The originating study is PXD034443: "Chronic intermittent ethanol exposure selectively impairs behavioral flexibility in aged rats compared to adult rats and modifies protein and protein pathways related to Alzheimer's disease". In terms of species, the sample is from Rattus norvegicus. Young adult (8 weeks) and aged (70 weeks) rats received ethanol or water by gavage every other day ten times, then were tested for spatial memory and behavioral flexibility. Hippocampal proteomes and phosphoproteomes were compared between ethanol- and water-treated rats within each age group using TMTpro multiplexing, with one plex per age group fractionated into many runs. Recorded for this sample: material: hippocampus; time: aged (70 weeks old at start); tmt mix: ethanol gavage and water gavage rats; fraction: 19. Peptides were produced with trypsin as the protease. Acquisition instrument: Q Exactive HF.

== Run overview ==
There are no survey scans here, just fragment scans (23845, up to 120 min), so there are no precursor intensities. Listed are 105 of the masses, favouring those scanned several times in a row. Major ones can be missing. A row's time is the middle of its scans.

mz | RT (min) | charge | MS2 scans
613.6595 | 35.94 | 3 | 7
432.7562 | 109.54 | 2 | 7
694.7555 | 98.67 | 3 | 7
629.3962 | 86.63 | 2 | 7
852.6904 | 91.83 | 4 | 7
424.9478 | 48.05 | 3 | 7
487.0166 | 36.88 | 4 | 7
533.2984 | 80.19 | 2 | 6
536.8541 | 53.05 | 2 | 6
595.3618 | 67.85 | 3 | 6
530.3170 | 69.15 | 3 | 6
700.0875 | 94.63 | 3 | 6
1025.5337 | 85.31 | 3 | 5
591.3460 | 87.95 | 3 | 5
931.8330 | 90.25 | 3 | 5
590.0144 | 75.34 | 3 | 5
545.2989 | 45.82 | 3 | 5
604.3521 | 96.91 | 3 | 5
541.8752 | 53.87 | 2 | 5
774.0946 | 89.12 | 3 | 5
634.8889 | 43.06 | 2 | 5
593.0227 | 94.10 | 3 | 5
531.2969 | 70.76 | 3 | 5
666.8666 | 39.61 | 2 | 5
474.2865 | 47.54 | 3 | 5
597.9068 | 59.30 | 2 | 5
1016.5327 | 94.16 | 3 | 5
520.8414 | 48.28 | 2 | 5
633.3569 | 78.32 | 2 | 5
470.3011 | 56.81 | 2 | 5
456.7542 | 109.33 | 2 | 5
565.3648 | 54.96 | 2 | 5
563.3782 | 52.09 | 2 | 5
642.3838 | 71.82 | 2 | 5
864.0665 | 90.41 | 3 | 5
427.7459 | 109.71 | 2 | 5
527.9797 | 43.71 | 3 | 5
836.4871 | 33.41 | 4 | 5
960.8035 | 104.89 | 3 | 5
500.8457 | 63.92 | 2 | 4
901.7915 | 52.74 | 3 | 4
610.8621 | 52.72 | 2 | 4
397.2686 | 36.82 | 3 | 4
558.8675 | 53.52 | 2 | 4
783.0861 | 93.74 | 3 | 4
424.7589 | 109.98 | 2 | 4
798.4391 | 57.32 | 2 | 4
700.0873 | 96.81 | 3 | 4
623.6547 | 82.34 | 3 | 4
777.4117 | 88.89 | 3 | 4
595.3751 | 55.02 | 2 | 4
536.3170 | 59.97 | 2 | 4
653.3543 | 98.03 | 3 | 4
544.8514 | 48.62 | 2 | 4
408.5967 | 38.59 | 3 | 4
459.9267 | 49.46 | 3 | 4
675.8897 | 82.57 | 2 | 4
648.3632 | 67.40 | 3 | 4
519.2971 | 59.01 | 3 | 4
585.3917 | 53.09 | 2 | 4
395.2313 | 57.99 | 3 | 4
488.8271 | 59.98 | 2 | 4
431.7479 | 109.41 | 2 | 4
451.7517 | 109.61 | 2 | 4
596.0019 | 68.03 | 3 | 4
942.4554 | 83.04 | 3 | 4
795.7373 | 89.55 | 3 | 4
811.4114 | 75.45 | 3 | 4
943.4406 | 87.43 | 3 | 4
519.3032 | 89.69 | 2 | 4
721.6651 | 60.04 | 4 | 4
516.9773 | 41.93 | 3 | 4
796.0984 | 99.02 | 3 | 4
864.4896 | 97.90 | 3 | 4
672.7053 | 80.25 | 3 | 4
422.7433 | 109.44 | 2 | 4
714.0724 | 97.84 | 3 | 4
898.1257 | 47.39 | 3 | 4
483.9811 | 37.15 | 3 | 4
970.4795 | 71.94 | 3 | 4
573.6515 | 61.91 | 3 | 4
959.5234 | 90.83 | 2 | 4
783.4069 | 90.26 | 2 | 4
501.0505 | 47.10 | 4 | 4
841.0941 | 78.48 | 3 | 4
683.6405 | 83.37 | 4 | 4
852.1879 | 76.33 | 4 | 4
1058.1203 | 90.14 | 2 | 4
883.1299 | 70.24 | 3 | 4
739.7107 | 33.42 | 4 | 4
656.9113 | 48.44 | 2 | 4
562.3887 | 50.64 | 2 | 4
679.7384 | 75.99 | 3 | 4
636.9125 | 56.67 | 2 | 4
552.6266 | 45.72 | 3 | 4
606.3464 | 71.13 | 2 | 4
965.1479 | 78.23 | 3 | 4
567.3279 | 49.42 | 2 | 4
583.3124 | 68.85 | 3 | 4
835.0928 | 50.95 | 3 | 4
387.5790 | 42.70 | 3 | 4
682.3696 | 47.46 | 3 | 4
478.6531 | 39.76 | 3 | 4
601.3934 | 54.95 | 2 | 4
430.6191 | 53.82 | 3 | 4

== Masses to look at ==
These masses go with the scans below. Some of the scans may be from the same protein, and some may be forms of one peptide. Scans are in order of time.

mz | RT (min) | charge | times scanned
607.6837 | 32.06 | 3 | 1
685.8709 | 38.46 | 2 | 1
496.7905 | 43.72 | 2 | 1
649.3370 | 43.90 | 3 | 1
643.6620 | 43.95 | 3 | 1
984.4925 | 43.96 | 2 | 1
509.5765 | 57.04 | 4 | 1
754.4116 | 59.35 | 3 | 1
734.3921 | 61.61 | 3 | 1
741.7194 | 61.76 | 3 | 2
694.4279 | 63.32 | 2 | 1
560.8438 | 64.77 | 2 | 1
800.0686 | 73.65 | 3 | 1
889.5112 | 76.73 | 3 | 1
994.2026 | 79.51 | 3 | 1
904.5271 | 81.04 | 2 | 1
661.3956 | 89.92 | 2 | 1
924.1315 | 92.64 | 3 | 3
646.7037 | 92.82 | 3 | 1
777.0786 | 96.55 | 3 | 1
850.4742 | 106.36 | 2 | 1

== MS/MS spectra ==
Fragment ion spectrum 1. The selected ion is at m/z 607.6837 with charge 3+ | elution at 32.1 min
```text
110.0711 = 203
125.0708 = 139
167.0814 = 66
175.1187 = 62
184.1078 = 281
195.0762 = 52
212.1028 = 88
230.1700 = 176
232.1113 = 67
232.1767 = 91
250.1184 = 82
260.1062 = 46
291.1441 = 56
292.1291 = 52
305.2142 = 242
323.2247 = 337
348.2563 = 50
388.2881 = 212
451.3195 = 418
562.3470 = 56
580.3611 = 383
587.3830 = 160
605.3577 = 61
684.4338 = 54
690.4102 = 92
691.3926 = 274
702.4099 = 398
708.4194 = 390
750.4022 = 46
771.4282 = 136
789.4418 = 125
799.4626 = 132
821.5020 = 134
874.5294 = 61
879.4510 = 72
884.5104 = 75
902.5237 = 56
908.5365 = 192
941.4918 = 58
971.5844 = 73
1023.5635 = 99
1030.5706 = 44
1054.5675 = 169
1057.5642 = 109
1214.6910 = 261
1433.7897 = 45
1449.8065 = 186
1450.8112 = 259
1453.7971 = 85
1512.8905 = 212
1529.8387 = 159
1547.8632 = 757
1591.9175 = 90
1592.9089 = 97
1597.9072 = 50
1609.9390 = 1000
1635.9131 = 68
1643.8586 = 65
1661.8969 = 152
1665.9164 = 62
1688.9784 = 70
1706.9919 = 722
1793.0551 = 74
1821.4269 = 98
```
Assignments:
  1609.9390 y9
  1706.9919 y10
  451.3195 y1
  702.4099 PGK[+304.2071]D internal
  708.4194 y3
  580.3611 y2
  184.1078 a2
  691.3926 y3-NH3
  305.2142 whole tag
  1512.8905 y8
  908.5365 y5
  587.3830 PGK[+304.2071] internal
  821.5020 y4
  799.4626 PPGK[+304.2071]D internal
  789.4418 PGK[+304.2071]DS internal
  1023.5635 y6
  1592.9089 y9-NH3
  690.4102 y3-H2O
  1591.9175 y9-H2O
  212.1028 b2
  1688.9784 y10-H2O
  605.3577 GK[+304.2071]D internal
  562.3470 y2-H2O
  291.1441 b3-H2O
  902.5237 PGK[+304.2071]DSL internal
  684.4338 PPGK[+304.2071] internal
  195.0762 b2-NH3
  292.1291 b3-NH3
Top hit: NPPGK[+304.2071]DSLQEK[+304.2071], 0.99
From: Cell cycle control protein 50A (Tmem30a, Q6AY41)

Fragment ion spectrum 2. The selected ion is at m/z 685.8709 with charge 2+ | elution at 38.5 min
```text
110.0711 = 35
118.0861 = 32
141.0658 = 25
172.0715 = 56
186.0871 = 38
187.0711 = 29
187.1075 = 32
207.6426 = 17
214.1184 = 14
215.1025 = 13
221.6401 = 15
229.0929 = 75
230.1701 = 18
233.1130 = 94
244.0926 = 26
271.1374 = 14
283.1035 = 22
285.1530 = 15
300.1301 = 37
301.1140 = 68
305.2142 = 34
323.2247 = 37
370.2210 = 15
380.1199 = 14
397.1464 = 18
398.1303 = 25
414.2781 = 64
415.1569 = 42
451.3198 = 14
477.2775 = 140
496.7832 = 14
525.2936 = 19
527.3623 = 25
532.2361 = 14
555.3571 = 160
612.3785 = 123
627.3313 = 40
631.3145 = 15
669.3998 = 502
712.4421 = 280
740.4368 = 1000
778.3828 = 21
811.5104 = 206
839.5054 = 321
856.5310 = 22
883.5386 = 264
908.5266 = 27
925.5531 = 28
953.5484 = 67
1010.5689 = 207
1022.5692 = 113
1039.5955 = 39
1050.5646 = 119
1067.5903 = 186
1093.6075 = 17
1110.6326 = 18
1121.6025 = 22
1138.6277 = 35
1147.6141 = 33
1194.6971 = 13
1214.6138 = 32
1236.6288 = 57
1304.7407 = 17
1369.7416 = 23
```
Assignments:
  740.4368 b5
  669.3998 b4
  839.5054 b6
  712.4421 a5
  1010.5689 b8
  811.5104 a6
  1067.5903 b9
  555.3571 b2
  477.2775 b7++
  612.3785 b3
  1050.5646 b9-NH3
  233.1130 y2
  229.0929 NGG internal
  301.1140 GGAD internal
  953.5484 b7
  414.2781 a1
  1236.6288 b11-NH3
  172.0715 NG internal
  627.3313 b11++
  1039.5955 a9
  186.0871 GGA internal
  300.1301 NGGA internal
  110.0711 imm(H)
  1138.6277 b10
  305.2142 whole tag
  118.0861 y1
  187.0711 AD internal
  925.5531 a7
  244.0926 GAD internal
  527.3623 a2
  1121.6025 b10-NH3
  525.2936 b9-H2O++
  1110.6326 a10
  285.1530 AVN internal
  532.2361 y6
  496.7832 b8-H2O++
  271.1374 VNG internal
  214.1184 VN internal
  215.1025 y2-H2O
Top hit: [+304.2071]-HLGGAVNGGADV, 0.99
From: Receptor-type tyrosine-protein phosphatase-like N (Ptprn, Q63259)

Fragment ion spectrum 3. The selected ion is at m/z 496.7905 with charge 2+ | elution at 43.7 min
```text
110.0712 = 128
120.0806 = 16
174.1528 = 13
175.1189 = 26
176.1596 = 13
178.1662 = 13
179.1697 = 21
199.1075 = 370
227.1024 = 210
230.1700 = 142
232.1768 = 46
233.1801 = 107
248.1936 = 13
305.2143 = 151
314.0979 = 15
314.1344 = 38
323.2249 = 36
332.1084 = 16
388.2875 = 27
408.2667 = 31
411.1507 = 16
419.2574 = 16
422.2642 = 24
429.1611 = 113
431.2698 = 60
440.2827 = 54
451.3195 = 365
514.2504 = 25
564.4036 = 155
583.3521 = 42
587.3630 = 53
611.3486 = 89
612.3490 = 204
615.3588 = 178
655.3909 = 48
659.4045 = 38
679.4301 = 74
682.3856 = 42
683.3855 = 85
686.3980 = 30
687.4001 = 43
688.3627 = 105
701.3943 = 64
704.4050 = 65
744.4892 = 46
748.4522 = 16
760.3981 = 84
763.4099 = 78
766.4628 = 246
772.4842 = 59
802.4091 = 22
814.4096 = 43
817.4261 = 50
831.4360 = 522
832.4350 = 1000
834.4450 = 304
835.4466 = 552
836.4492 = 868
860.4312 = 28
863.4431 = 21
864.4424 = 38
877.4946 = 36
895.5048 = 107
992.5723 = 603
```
Assignments: -
Top hit: not identified

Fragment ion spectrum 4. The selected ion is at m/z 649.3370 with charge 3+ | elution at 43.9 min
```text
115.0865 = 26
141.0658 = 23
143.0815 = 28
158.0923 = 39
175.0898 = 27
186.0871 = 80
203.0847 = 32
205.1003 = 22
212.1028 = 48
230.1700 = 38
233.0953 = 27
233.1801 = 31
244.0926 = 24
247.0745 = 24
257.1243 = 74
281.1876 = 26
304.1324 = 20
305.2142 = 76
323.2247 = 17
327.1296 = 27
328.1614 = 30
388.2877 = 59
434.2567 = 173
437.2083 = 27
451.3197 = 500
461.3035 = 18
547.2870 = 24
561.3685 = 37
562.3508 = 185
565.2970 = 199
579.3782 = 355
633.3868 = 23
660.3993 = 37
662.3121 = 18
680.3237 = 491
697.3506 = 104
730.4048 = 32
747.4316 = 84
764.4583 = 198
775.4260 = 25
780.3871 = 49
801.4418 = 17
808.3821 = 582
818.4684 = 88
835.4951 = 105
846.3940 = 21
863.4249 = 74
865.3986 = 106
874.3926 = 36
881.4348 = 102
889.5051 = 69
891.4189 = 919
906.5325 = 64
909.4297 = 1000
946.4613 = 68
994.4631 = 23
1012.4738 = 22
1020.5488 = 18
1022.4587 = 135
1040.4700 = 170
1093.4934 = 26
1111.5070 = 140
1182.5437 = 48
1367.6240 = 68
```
Assignments:
  909.4297 b5
  891.4189 b5-H2O
  808.3821 b4
  451.3197 y1
  680.3237 b3
  579.3782 y2
  565.2970 b2
  764.4583 y4
  562.3508 y2-NH3
  434.2567 b1
  1040.4700 b6
  1111.5070 b7
  1022.4587 b6-H2O
  835.4951 y5
  881.4348 a5
  818.4684 y5-NH3
  747.4316 y4-NH3
  186.0871 AN internal
  305.2142 whole tag
  257.1243 AAN internal
  889.5051 y6-NH3
  1367.6240 b10
  906.5325 y6
  780.3871 a4
  1182.5437 b8
  158.0923 AN-CO internal
  561.3685 y2-H2O
  203.0847 MA internal
  328.1614 AANA internal
  143.0815 AA internal
  175.0898 MA-CO internal
  233.0953 TM internal
  1093.4934 b7-H2O
  115.0865 AA-CO internal
  244.0926 DQ internal
  547.2870 b2-H2O
  247.0745 MD internal
  633.3868 y3-NH3
  1012.4738 a6
  205.1003 TM-CO internal
  304.1324 TMA internal
  662.3121 b3-H2O
  1020.5488 y7-NH3
Top hit: [+304.2071]-EMDQTMAANAQK[+304.2071], 0.99
From: UMP-CMP kinase (Cmpk1, Q4KM73)

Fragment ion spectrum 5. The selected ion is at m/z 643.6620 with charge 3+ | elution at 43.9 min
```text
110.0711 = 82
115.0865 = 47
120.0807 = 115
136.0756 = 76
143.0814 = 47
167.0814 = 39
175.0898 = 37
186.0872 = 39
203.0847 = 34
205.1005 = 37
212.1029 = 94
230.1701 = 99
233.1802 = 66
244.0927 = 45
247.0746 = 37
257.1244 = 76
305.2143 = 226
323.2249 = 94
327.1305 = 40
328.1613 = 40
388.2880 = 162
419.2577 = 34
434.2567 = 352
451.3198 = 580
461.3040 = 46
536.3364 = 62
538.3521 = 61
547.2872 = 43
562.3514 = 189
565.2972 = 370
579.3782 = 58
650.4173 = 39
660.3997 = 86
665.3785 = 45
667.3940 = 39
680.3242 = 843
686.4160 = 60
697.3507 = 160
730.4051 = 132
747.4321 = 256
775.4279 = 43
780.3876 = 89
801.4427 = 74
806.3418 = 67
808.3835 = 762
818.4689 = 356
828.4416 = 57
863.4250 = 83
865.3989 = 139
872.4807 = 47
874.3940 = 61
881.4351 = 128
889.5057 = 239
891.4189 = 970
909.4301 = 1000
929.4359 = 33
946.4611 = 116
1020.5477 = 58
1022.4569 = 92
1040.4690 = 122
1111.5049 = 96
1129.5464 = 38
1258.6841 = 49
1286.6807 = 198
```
Assignments: -
Top hit: no reliable match

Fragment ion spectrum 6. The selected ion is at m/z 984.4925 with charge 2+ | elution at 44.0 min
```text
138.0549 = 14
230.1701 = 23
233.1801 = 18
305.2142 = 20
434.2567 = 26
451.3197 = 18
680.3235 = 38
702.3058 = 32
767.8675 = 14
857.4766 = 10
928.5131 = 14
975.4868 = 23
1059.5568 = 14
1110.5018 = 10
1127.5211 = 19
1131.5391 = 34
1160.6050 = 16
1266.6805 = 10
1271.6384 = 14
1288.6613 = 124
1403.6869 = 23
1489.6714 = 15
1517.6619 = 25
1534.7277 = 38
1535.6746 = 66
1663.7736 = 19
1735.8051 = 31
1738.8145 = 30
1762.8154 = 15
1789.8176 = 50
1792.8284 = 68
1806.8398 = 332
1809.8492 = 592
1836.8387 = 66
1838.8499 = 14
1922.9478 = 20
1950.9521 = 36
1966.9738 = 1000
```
Assignments: -
Top hit: not identified

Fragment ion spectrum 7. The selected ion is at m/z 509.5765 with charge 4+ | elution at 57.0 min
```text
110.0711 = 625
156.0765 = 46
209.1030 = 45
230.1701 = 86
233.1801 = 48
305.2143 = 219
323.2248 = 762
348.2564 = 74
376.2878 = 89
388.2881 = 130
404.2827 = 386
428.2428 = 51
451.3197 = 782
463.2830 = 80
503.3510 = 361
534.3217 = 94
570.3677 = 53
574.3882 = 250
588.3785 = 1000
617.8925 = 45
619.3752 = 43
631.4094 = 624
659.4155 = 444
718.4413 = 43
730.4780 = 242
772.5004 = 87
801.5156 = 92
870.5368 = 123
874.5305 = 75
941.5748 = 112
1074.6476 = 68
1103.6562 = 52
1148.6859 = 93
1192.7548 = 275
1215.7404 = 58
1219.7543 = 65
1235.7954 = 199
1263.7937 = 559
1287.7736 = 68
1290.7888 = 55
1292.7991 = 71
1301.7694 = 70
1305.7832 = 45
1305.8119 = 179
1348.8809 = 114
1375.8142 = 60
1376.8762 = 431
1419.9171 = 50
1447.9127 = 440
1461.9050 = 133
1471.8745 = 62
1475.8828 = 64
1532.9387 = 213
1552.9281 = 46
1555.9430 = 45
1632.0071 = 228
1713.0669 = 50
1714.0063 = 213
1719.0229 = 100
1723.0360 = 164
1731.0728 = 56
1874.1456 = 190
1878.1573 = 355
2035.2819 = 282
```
Assignments: -
Top hit: not identified

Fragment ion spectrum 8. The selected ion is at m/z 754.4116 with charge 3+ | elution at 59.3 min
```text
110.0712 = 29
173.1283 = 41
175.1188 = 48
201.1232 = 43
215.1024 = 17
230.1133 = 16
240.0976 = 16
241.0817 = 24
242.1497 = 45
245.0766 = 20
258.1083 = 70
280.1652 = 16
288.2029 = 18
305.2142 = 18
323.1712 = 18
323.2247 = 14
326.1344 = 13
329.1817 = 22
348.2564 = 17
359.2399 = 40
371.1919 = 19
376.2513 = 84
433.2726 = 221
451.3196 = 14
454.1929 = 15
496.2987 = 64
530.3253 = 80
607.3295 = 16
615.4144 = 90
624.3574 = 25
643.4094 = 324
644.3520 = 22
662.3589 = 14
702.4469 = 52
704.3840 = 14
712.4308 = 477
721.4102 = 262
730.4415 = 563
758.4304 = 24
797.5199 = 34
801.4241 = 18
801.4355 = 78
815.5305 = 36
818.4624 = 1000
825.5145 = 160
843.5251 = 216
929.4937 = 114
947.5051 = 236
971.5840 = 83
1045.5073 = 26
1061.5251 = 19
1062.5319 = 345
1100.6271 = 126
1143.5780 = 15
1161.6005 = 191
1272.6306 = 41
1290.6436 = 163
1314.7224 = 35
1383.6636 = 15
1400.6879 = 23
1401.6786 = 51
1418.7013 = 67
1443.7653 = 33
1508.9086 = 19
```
Assignments:
  818.4624 y7
  730.4415 b5
  712.4308 b5-H2O
  1062.5319 y9
  643.4094 b4
  721.4102 y6
  947.5051 y8
  433.2726 b2
  843.5251 b6
  1161.6005 y10
  1290.6436 y11
  825.5145 b6-H2O
  1100.6271 b8
  929.4937 y8-H2O
  615.4144 a4
  376.2513 b1
  971.5840 b7
  530.3253 b3
  801.4355 y7-NH3
  258.1083 QE internal
  1418.7013 y12
  496.2987 y4
  702.4469 a5
  1401.6786 y12-NH3
  175.1188 y1
  242.1497 LQ internal
  201.1232 LS internal
  173.1283 LS-CO internal
  1272.6306 y11-H2O
  359.2399 y3
  815.5305 a6
  1314.7224 b10
  1443.7653 b11
  110.0712 imm(H)
  1045.5073 y9-NH3
  624.3574 y5
  1400.6879 y12-H2O
  644.3520 PPQHAL internal
  329.1817 SLQ internal
  245.0766 DE internal
  371.1919 LQE internal
  288.2029 y2
  305.2142 whole tag
  323.1712 PPQ internal
  215.1024 VD internal
  348.2564 a1
  240.0976 QE-H2O internal
  607.3295 y5-NH3
  230.1133 QE-CO internal
  704.3840 y6-NH3
Top hit: [+304.2071]-AGPLSLQEVDEPPQHALR, 0.99
From: Phosphatidylethanolamine-binding protein 1 (Pebp1, P31044)

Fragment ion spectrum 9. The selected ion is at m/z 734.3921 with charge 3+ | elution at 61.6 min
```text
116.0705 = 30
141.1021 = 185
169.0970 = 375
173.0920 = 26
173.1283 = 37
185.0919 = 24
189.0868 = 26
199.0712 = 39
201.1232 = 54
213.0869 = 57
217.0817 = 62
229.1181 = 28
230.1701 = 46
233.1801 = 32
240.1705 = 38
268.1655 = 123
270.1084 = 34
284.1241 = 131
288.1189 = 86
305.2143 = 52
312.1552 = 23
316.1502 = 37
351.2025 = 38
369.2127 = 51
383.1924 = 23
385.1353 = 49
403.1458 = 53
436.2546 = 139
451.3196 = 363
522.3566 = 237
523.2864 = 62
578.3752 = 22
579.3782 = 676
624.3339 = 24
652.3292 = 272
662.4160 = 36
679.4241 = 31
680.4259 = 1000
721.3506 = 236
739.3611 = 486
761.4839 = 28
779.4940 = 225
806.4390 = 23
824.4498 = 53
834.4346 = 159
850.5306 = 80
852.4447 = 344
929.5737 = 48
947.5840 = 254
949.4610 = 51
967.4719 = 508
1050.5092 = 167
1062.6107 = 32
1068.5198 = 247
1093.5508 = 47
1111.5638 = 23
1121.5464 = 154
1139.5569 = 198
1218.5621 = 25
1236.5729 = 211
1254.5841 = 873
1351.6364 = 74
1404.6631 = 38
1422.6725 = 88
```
Assignments:
  680.4259 y4
  1254.5841 b9
  579.3782 y3
  967.4719 b6
  739.3611 b4
  169.0970 PA internal
  451.3196 y1
  852.4447 b5
  652.3292 b3
  947.5840 y7
  1068.5198 b7
  522.3566 y2
  721.3506 b4-H2O
  779.4940 y5
  1236.5729 b9-H2O
  1139.5569 b8
  141.1021 PA-CO internal
  1050.5092 b7-H2O
  834.4346 b5-H2O
  1121.5464 b8-H2O
  436.2546 b1
  284.1241 ADP internal
  268.1655 PAV internal
  1422.6725 b11
  288.1189 DTA internal
  850.5306 y6
  1351.6364 b10
  523.2864 b2
  217.0817 SE internal
  213.0869 DP internal
  201.1232 SL internal
  824.4498 a5
  403.1458 DTAD internal
  305.2143 whole tag
  949.4610 b6-H2O
  369.2127 PAVT internal
  929.5737 y7-H2O
  199.0712 SE-H2O internal
  1404.6631 b11-H2O
  316.1502 SLD internal
  173.1283 SL-CO internal
  662.4160 y4-H2O
  270.1084 DTA-H2O internal
  1062.6107 y8
  229.1181 LD internal
  761.4839 y5-H2O
  189.0868 SE-CO internal
  173.0920 TA internal
  185.0919 DP-CO internal
  624.3339 a3
  1111.5638 a8
  383.1924 DPAV internal
Top hit: [+304.2071]-MSESLDTADPAVTGAK[+304.2071], 0.99
From: Ras-related protein Rab-3A (Rab3a, P63012)

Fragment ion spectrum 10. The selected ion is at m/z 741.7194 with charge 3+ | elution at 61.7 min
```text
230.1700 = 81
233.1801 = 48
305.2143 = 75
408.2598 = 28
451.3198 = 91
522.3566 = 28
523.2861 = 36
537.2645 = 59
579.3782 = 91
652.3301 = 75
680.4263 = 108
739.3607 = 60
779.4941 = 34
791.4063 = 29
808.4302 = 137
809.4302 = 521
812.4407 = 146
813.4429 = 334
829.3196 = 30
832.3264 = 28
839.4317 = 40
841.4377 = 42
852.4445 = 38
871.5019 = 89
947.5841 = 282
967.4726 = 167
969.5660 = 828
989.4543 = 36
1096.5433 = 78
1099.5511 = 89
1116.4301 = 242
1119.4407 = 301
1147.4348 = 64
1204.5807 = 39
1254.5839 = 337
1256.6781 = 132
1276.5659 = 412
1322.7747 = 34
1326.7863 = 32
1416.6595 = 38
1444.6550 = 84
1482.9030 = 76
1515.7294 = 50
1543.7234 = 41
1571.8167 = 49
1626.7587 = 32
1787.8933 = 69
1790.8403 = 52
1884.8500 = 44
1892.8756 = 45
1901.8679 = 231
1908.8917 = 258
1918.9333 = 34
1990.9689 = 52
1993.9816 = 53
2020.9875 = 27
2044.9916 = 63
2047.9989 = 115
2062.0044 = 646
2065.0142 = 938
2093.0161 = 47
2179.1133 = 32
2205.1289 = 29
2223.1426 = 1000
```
Relative to scan 9, this peptide measures about 21.98 Da heavier. The peaks in common include that scan's b5, b6, y1, y2, y3, y4, y5 and y7. Shifted by that mass: scan 9's b9 to 1276.5659, b11 to 1444.6550.
Assignments:
  2223.1426 precursor
  1276.5659 b9
  947.5841 y7
  967.4726 b6
  1256.6781 y10
  680.4263 y4
  579.3782 y3
  451.3198 y1
  1444.6550 b11
  305.2143 whole tag
  652.3301 b3
  1787.8933 y15
  739.3607 b4
  1515.7294 a12
  1571.8167 y13
  1543.7234 b12
  852.4445 b5
  1416.6595 a11
  523.2861 b2
  779.4941 y5
  1626.7587 b13-H2O
  408.2598 a1
  522.3566 y2
Top hit: [+304.2071]-MSESLDTADPAVTGAK[+304.2071] plus a sodium ion in place of a proton (+21.982 Da), site not determined, 0.90
From: Ras-related protein Rab-3A (Rab3a, P63012)

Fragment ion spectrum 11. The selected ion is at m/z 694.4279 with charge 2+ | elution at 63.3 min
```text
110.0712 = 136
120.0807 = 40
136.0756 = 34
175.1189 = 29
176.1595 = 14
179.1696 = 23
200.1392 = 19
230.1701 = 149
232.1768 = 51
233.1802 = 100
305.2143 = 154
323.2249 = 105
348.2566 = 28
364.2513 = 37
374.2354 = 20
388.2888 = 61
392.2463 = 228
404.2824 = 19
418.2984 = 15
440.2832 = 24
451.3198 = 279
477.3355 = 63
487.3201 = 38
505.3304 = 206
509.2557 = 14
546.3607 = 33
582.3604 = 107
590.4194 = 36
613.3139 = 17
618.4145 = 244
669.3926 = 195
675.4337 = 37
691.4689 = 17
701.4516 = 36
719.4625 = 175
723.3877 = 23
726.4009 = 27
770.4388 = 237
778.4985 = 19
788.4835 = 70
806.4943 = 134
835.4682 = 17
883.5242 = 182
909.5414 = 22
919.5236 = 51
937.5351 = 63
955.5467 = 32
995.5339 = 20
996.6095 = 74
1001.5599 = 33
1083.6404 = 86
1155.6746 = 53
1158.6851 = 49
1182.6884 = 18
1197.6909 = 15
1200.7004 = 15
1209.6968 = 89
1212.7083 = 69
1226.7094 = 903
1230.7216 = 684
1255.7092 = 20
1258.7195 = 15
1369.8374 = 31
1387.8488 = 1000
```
Assignments:
  1387.8488 precursor
  451.3198 y1
  618.4145 b3
  770.4388 y4
  392.2463 b1
  505.3304 b2
  669.3926 y3
  883.5242 y5
  719.4625 b4
  305.2143 whole tag
  806.4943 b5
  582.3604 y2
  996.6095 y6
  788.4835 b5-H2O
  477.3355 a2
  937.5351 b6
  919.5236 b6-H2O
  487.3201 b2-H2O
  364.2513 a1
  590.4194 a3
  701.4516 b4-H2O
  909.5414 a6
  778.4985 a5
  691.4689 a4
Top hit: [+304.2071]-SILTSMK[+304.2071], 0.99
From: tryptophan--tRNA ligase (Wars2, F1M8H2)

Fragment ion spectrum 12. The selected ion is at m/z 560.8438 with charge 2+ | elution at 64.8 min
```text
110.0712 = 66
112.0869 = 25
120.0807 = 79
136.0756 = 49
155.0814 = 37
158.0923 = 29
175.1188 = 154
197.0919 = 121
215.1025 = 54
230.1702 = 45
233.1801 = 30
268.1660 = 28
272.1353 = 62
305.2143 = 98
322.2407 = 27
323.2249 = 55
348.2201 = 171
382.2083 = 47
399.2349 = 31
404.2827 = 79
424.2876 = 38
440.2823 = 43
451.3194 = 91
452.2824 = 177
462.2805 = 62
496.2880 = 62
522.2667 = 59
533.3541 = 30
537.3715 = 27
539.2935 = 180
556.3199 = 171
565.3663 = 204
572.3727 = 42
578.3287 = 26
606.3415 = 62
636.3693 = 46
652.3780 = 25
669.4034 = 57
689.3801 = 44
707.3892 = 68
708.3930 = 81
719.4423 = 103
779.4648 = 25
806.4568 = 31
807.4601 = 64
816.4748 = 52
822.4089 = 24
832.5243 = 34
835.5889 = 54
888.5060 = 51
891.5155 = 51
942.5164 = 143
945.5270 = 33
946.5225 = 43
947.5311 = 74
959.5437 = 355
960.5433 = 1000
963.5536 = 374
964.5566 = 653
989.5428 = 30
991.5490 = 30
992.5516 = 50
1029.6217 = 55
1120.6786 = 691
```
Assignments:
  1120.6786 precursor
  565.3663 b2
  539.2935 y5-NH3
  452.2824 b1
  556.3199 y5
  175.1188 y1
  719.4423 b4
  305.2143 whole tag
  120.0807 imm(F)
  272.1353 y2-NH3
  669.4034 y6
  424.2876 a1
  832.5243 b5
  158.0923 y1-NH3
  537.3715 a2
  652.3780 y6-NH3
  112.0869 imm(R-NH3)
Top hit: [+304.2071]-FIPGLNR, 0.98
From: General receptor for phosphoinositides 1-associated scaffold protein (Tamalin, Q8R4T5)

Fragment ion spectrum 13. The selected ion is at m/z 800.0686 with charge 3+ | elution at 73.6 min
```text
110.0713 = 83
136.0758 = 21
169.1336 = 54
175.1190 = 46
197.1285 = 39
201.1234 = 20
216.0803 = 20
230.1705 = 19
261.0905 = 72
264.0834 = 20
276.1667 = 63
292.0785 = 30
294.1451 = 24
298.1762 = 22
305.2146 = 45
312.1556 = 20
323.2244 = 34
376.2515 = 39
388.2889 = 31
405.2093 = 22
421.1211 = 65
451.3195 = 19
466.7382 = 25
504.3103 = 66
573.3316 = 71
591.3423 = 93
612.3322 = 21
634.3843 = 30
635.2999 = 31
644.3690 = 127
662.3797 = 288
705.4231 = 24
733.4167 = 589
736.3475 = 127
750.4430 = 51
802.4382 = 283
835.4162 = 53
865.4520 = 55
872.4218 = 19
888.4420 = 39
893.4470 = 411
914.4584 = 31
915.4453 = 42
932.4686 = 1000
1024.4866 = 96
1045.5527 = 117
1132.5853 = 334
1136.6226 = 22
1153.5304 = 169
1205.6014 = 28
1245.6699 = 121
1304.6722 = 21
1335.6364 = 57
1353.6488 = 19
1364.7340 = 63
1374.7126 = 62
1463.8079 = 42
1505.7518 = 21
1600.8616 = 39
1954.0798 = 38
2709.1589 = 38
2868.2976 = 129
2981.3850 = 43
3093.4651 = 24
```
Assignments:
  932.4686 y8
  733.4167 b5
  893.4470 b6
  1132.5853 y10
  662.3797 b4
  1153.5304 b8
  644.3690 b4-H2O
  736.3475 y6
  1245.6699 y11
  1045.5527 y9
  1024.4866 b7
  591.3423 b3
  261.0905 ME internal
  573.3316 b3-H2O
  504.3103 b2
  421.1211 C[+57.0215]ME internal
  276.1667 y2
  1374.7126 y12
  1335.6364 b10-H2O
  865.4520 a6
  169.1336 PV-CO internal
  835.4162 y7
  175.1190 y1
  305.2146 whole tag
  915.4453 y8-NH3
  197.1285 PV internal
  376.2515 b1
  914.4584 y8-H2O
  635.2999 y5
  292.0785 C[+57.0215]M internal
  634.3843 a4
  466.7382 y8++
  705.4231 a5
  405.2093 y3
  298.1762 SLP internal
  1505.7518 y13
  201.1234 IS internal
  264.0834 C[+57.0215]M-CO internal
  1353.6488 b10
Top hit: [+304.2071]-AQSAAC[+57.0215]MEISLPVTTEETR, 0.99
From: Syntaxin binding protein 5L (Stxbp5l, D3ZU84)

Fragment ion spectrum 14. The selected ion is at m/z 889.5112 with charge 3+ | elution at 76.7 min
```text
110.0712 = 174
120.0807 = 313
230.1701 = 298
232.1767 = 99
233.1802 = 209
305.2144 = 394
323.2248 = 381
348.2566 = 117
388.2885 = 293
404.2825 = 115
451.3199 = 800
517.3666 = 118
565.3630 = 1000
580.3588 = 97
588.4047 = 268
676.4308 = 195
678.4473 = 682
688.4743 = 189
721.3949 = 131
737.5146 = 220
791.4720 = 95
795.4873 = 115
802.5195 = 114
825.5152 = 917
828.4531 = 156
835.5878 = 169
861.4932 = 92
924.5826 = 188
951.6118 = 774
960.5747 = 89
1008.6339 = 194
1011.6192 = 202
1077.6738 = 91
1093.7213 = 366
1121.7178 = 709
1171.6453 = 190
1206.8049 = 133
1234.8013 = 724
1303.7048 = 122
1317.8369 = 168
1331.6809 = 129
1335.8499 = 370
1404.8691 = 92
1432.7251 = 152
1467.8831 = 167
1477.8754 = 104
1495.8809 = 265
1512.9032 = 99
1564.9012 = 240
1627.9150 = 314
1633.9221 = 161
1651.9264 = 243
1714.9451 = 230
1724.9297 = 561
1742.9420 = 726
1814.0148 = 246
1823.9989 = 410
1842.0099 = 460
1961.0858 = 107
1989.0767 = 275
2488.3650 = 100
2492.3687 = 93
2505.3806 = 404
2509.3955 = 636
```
Assignments:
  565.3630 y2
  825.5152 y4
  451.3199 y1
  951.6118 b3
  1742.9420 b10
  1234.8013 b6
  1121.7178 b5
  678.4473 y3
  1724.9297 b10-H2O
  1842.0099 b11
  1823.9989 b11-H2O
  305.2144 whole tag
  1335.8499 b7
  1093.7213 a5
  120.0807 imm(F)
  1989.0767 b12
  1495.8809 b8
  1814.0148 a11
  1714.9451 a10
  737.5146 b1
  1011.6192 y6
  1008.6339 b4
  1171.6453 y7
  924.5826 y5
  1317.8369 b7-H2O
  1467.8831 a8
  828.4531 b9++
  1432.7251 y9
  1206.8049 a6
  1331.6809 y8
  1961.0858 a12
  1477.8754 b8-H2O
Top hit: [+304.2071]-K[+304.2071]VDGLLTC[+57.0215]C[+57.0215]SVFINK[+304.2071], 0.99
From: N(G),N(G)-dimethylarginine dimethylaminohydrolase 1 (Ddah1, O08557)

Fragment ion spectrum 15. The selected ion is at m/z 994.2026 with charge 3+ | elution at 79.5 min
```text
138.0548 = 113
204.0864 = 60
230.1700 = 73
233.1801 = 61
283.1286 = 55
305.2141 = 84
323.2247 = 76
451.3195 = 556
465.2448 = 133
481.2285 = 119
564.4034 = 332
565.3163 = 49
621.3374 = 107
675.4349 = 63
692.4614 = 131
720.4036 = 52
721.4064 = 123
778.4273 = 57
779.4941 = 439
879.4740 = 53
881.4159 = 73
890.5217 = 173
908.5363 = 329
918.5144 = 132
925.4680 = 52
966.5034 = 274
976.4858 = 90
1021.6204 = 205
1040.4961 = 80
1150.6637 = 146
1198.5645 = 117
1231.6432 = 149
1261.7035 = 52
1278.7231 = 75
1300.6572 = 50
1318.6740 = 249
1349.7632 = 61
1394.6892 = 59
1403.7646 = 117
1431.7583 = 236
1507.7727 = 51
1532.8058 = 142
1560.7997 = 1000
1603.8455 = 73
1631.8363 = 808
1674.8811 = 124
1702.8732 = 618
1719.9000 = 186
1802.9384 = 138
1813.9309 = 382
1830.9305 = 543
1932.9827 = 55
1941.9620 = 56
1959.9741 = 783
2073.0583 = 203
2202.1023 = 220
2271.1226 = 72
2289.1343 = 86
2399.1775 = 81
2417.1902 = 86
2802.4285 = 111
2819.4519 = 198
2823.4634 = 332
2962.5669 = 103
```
Assignments:
  1560.7997 b11
  1631.8363 b12
  1959.9741 b15
  1702.8732 b13
  451.3195 y1
  1830.9305 b14
  779.4941 y4
  564.4034 y2
  908.5363 y5
  1318.6740 b9
  1431.7583 b10
  2202.1023 b17
  1021.6204 y6
  2073.0583 b16
  890.5217 y5-H2O
  1231.6432 b8
  1150.6637 y7
  1532.8058 y11-NH3
  1802.9384 a14
  465.2448 b1
  918.5144 b5
  692.4614 y3
  1674.8811 a13
  1403.7646 y10-NH3
  2417.1902 b19
  2289.1343 b18
  305.2141 whole tag
  2399.1775 b19-H2O
  1278.7231 y8
  1603.8455 a12
  2271.1226 b18-H2O
  675.4349 y3-NH3
  1349.7632 y9
  1941.9620 b15-H2O
  1261.7035 y8-NH3
  1300.6572 b9-H2O
Top hit: [+304.2071]-C[+57.0215]RPSLPSESLEAAQELESQIK[+304.2071], 0.99
From: Transmembrane protein 120A (Tmem120a, Q5HZE2)

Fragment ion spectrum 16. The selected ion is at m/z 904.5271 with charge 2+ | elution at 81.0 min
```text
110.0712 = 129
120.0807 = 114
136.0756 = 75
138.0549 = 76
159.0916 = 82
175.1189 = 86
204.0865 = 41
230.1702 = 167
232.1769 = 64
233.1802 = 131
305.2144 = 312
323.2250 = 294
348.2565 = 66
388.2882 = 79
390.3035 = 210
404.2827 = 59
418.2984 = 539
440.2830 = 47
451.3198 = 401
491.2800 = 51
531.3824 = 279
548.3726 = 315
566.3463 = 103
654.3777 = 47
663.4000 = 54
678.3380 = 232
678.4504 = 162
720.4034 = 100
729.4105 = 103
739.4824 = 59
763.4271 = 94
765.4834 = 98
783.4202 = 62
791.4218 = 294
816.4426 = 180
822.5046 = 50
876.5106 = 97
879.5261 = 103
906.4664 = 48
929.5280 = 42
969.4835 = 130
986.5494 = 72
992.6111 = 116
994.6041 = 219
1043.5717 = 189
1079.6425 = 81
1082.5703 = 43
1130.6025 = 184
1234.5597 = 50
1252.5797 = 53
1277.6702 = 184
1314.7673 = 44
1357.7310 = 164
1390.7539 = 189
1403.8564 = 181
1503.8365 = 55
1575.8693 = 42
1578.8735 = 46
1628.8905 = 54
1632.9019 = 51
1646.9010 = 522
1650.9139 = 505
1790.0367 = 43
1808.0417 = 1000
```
Assignments:
  1808.0417 precursor
  418.2984 b1
  451.3198 y1
  305.2144 whole tag
  531.3824 b2
  390.3035 a1
  1043.5717 y7
  1390.7539 y10
  1130.6025 y8
  1277.6702 y9
  816.4426 y4
  1357.7310 b10
  678.4504 b3
  992.6111 b7
  120.0807 imm(F)
  729.4105 y3
  879.5261 b6
  566.3463 y2
  765.4834 b4
  1079.6425 b8
  136.0756 imm(Y)
  986.5494 y6
  822.5046 b5
  929.5280 y5
Top hit: [+304.2071]-IIFSGGLSYDK[+304.2071], 0.99
From: Syntaxin binding protein 5L (Stxbp5l, D3ZU84)

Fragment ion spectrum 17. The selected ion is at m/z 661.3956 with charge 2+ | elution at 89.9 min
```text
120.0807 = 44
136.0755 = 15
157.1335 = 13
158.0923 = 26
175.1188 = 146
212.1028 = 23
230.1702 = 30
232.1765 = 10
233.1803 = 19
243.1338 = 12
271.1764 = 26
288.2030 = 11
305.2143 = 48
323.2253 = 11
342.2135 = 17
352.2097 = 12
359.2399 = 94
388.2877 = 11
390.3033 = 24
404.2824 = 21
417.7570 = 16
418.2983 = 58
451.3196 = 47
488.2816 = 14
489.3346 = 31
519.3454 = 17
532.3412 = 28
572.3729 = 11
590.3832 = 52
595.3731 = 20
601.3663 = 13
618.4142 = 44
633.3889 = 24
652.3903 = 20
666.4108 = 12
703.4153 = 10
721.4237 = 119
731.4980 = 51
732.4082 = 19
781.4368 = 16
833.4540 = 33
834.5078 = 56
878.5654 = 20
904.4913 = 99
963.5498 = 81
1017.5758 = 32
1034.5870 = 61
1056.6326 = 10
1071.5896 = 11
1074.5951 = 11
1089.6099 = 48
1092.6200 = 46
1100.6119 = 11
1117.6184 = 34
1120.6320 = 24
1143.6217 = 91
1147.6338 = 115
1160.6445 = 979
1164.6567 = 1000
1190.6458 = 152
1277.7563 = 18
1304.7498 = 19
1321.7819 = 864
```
Assignments:
  1321.7819 precursor
  175.1188 y1
  721.4237 b4
  904.4913 y8
  359.2399 y3
  963.5498 b6
  1034.5870 b7
  418.2983 b1
  834.5078 b5
  590.3832 b3
  305.2143 whole tag
  833.4540 y7
  489.3346 b2
  158.0923 y1-NH3
  271.1764 y2-NH3
  390.3033 a1
  652.3903 precursor-H2O++
  732.4082 y6
  342.2135 y3-NH3
  488.2816 y4
  601.3663 y5
  288.2030 y2
  572.3729 b3-H2O
  703.4153 b4-H2O
Top hit: [+304.2071]-LATMLEALR, 0.99
From: Caveolae-associated protein 3 (Cavin3, Q9Z1H9)

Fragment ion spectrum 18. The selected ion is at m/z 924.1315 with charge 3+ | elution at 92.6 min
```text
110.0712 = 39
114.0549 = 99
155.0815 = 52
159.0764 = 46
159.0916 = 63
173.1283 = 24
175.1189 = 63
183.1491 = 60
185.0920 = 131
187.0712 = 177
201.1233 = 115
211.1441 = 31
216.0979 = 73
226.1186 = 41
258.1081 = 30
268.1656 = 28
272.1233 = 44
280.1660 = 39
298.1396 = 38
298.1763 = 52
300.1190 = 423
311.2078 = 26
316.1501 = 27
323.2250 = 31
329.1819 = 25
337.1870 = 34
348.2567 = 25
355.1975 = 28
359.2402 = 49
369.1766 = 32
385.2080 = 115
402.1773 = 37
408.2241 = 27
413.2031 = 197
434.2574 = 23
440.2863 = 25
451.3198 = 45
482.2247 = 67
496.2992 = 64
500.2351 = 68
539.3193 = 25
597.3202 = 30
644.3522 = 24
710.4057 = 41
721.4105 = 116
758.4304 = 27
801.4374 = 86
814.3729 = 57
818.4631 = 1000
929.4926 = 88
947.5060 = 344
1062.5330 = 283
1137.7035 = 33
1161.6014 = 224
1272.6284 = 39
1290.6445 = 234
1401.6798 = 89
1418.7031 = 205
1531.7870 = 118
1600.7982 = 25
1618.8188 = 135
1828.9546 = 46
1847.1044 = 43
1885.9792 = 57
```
Relative to scan 8, this peptide measures about 509.16 Da heavier. The peaks in common include scan 8's y4, y6, y7, y8, y9, y10, y11 and y12.
Assignments:
  818.4631 y7
  300.1190 b3
  947.5060 y8
  1062.5330 y9
  1290.6445 y11
  1161.6014 y10
  1418.7031 y12
  413.2031 b4
  187.0712 AD internal
  1618.8188 y14
  185.0920 b2
  1531.7870 y13
  721.4105 y6
  385.2080 a4
  201.1233 IS internal
  114.0549 b1
  1401.6798 y12-NH3
  929.4926 y8-H2O
  801.4374 y7-NH3
  216.0979 SQ internal
  500.2351 b5
  482.2247 b5-H2O
  496.2992 y4
  175.1189 y1
  159.0916 imm(W)
  183.1491 PL-CO internal
  1885.9792 y17
  814.3729 b7
  298.1763 PLS internal
  155.0815 GP internal
  359.2402 y3
  1828.9546 y16
  159.0764 AD-CO internal
  272.1233 a3
  226.1186 PQ internal
  280.1660 PLS-H2O internal
  110.0712 imm(H)
  1272.6284 y11-H2O
  298.1396 DIS-H2O internal
  402.1773 SQW internal
  211.1441 PL internal
  258.1081 QE internal
  268.1656 GPL internal
  355.1975 GPLS internal
  316.1501 DIS internal
  329.1819 ISQ internal
  539.3193 PLSLQ internal
  1600.7982 y14-H2O
  173.1283 IS-CO internal
  644.3522 PPQHAL internal
Top hit: [+42.0106]-AADISQWAGPLSLQEVDEPPQHALR, 0.99
From: Phosphatidylethanolamine-binding protein 1 (Pebp1, P31044)

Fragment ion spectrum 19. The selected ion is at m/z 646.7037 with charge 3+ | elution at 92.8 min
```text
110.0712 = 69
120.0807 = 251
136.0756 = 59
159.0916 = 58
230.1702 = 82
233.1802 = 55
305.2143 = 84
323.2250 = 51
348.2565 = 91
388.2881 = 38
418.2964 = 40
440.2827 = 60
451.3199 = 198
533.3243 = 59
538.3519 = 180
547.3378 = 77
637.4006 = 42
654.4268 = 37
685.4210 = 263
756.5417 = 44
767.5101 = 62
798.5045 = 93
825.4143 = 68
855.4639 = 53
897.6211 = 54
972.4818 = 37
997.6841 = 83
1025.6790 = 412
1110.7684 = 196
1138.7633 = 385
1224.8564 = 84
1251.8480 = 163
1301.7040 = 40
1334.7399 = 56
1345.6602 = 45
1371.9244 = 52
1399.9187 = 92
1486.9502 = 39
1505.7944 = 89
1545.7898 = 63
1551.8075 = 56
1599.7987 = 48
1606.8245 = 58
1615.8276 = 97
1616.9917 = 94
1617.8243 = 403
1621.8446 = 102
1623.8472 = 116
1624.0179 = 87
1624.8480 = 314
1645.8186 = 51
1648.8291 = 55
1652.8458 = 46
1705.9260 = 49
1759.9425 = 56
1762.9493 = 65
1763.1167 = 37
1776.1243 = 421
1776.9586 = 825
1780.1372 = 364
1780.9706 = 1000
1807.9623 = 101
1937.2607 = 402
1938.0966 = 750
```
Assignments: -
Top hit: not identified

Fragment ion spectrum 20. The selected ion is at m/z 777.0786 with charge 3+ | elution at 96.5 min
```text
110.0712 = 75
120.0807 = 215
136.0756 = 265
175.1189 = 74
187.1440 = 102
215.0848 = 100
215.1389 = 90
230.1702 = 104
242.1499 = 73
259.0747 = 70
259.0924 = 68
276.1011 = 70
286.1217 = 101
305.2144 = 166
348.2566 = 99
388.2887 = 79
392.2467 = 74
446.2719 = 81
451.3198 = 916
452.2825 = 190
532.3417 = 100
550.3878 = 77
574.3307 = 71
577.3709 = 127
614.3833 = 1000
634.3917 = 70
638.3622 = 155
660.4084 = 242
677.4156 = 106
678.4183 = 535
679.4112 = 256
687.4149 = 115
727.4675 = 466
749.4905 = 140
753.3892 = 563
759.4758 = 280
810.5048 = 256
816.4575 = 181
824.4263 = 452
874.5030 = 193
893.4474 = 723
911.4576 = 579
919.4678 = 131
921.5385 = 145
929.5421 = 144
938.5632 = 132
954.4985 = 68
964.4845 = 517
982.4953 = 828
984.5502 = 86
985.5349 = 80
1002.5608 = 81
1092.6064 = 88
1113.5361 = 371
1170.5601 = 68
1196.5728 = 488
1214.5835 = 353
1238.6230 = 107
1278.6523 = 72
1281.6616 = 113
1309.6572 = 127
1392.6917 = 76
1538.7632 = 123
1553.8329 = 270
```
Assignments:
  614.3833 y2
  451.3198 y1
  982.4953 b6
  893.4474 b5-H2O
  911.4576 b5
  753.3892 b3
  964.4845 b6-H2O
  1196.5728 b8-H2O
  727.4675 y3
  824.4263 b4
  1113.5361 b7
  1214.5835 b8
  136.0756 imm(Y)
  810.5048 y4-CH4SO
  120.0807 imm(F)
  874.5030 y4
  452.2825 b1
  305.2144 whole tag
  638.3622 b2
  938.5632 y5-CH4SO
  1309.6572 b9-H2O
  1538.7632 b11-CH4SO
  187.1440 TL-CO internal
  215.1389 TL internal
  1002.5608 y5
  985.5349 y5-NH3
  242.1499 LQ internal
  276.1011 QM[+15.9949] internal
  954.4985 a6
Top hit: [+304.2071]-FWDASAMTLQM[+15.9949]LYK[+304.2071], 0.99
From: Syntaxin binding protein 5L (Stxbp5l, D3ZU84)

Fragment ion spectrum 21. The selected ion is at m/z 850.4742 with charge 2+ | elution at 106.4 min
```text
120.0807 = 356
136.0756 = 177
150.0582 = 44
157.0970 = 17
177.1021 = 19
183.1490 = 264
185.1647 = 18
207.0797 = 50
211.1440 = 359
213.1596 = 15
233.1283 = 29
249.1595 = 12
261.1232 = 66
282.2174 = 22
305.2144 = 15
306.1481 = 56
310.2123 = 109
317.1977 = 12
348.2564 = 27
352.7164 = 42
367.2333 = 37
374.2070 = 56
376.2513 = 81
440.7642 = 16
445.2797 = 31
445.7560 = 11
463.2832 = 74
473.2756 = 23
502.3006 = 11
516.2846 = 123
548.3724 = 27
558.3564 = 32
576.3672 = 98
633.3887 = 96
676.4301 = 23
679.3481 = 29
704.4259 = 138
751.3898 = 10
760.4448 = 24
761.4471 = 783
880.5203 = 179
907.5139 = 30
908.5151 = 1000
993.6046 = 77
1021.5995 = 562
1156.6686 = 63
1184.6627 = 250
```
Assignments:
  908.5151 b7
  761.4471 b6
  1021.5995 b8
  211.1440 PL internal
  120.0807 imm(F)
  183.1490 PL-CO internal
  1184.6627 b9
  880.5203 a7
  136.0756 imm(Y)
  704.4259 b5
  516.2846 y5
  310.2123 PLV internal
  576.3672 b3
  633.3887 b4
  376.2513 b1
  993.6046 a8
  463.2832 b2
  261.1232 YP internal
  1156.6686 a9
  374.2070 IYP internal
  306.1481 y3
  207.0797 y2
  150.0582 y1
  367.2333 PLVG internal
  558.3564 b3-H2O
  679.3481 y6
  233.1283 YP-CO internal
  348.2564 a1
  548.3724 a3
  676.4301 a5
  473.2756 YPLV internal
  185.1647 LV-CO internal
  157.0970 VG internal
  213.1596 LV internal
  305.2144 whole tag
Top hit: [+304.2071]-ASIGAGFIYPLVGM, 0.99
From: Monofunctional C1-tetrahydrofolate synthase, mitochondrial (Mthfd1l, B2GUZ3)

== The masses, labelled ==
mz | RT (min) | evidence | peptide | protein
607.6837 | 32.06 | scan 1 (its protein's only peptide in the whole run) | NPPGK[+304.2071]DSLQEK[+304.2071] | Tmem30a (rests on one peptide)
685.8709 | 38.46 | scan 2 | [+304.2071]-HLGGAVNGGADV | Ptprn
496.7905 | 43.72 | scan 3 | no label | -
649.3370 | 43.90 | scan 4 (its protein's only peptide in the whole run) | [+304.2071]-EMDQTMAANAQK[+304.2071] | Cmpk1 (rests on one peptide)
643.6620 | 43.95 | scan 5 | no label | -
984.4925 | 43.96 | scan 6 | no label | -
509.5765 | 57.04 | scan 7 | no label | -
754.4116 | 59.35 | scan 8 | [+304.2071]-AGPLSLQEVDEPPQHALR | Pebp1
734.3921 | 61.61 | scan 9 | [+304.2071]-MSESLDTADPAVTGAK[+304.2071] | Rab3a
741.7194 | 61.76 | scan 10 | [+304.2071]-MSESLDTADPAVTGAK[+304.2071] plus a sodium ion in place of a proton (+21.982 Da), site not determined | Rab3a
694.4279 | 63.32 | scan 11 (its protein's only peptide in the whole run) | [+304.2071]-SILTSMK[+304.2071] | Wars2 (rests on one peptide)
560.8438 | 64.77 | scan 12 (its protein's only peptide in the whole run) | [+304.2071]-FIPGLNR | Tamalin (rests on one peptide)
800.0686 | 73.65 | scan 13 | [+304.2071]-AQSAAC[+57.0215]MEISLPVTTEETR | Stxbp5l
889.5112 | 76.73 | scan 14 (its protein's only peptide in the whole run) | [+304.2071]-K[+304.2071]VDGLLTC[+57.0215]C[+57.0215]SVFINK[+304.2071] | Ddah1 (rests on one peptide)
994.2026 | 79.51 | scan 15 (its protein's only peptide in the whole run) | [+304.2071]-C[+57.0215]RPSLPSESLEAAQELESQIK[+304.2071] | Tmem120a (rests on one peptide)
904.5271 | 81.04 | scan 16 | [+304.2071]-IIFSGGLSYDK[+304.2071] | Stxbp5l
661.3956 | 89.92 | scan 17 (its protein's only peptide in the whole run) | [+304.2071]-LATMLEALR | Cavin3 (rests on one peptide)
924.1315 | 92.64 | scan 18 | [+42.0106]-AADISQWAGPLSLQEVDEPPQHALR | Pebp1
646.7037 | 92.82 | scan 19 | no label | -
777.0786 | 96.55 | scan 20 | [+304.2071]-FWDASAMTLQM[+15.9949]LYK[+304.2071] | Stxbp5l
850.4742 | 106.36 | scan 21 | [+304.2071]-ASIGAGFIYPLVGM | Mthfd1l

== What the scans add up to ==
- Scans 8 and 18: 2 peptides of Phosphatidylethanolamine-binding protein 1 (Pebp1, P31044). These scans cover residues 2-26 of its 187 residues.
- Scans 13, 16 and 20: 3 peptides of Syntaxin binding protein 5L (Stxbp5l, D3ZU84). These scans cover residues 322-332, 474-487 and 790-808 of its 1185 residues.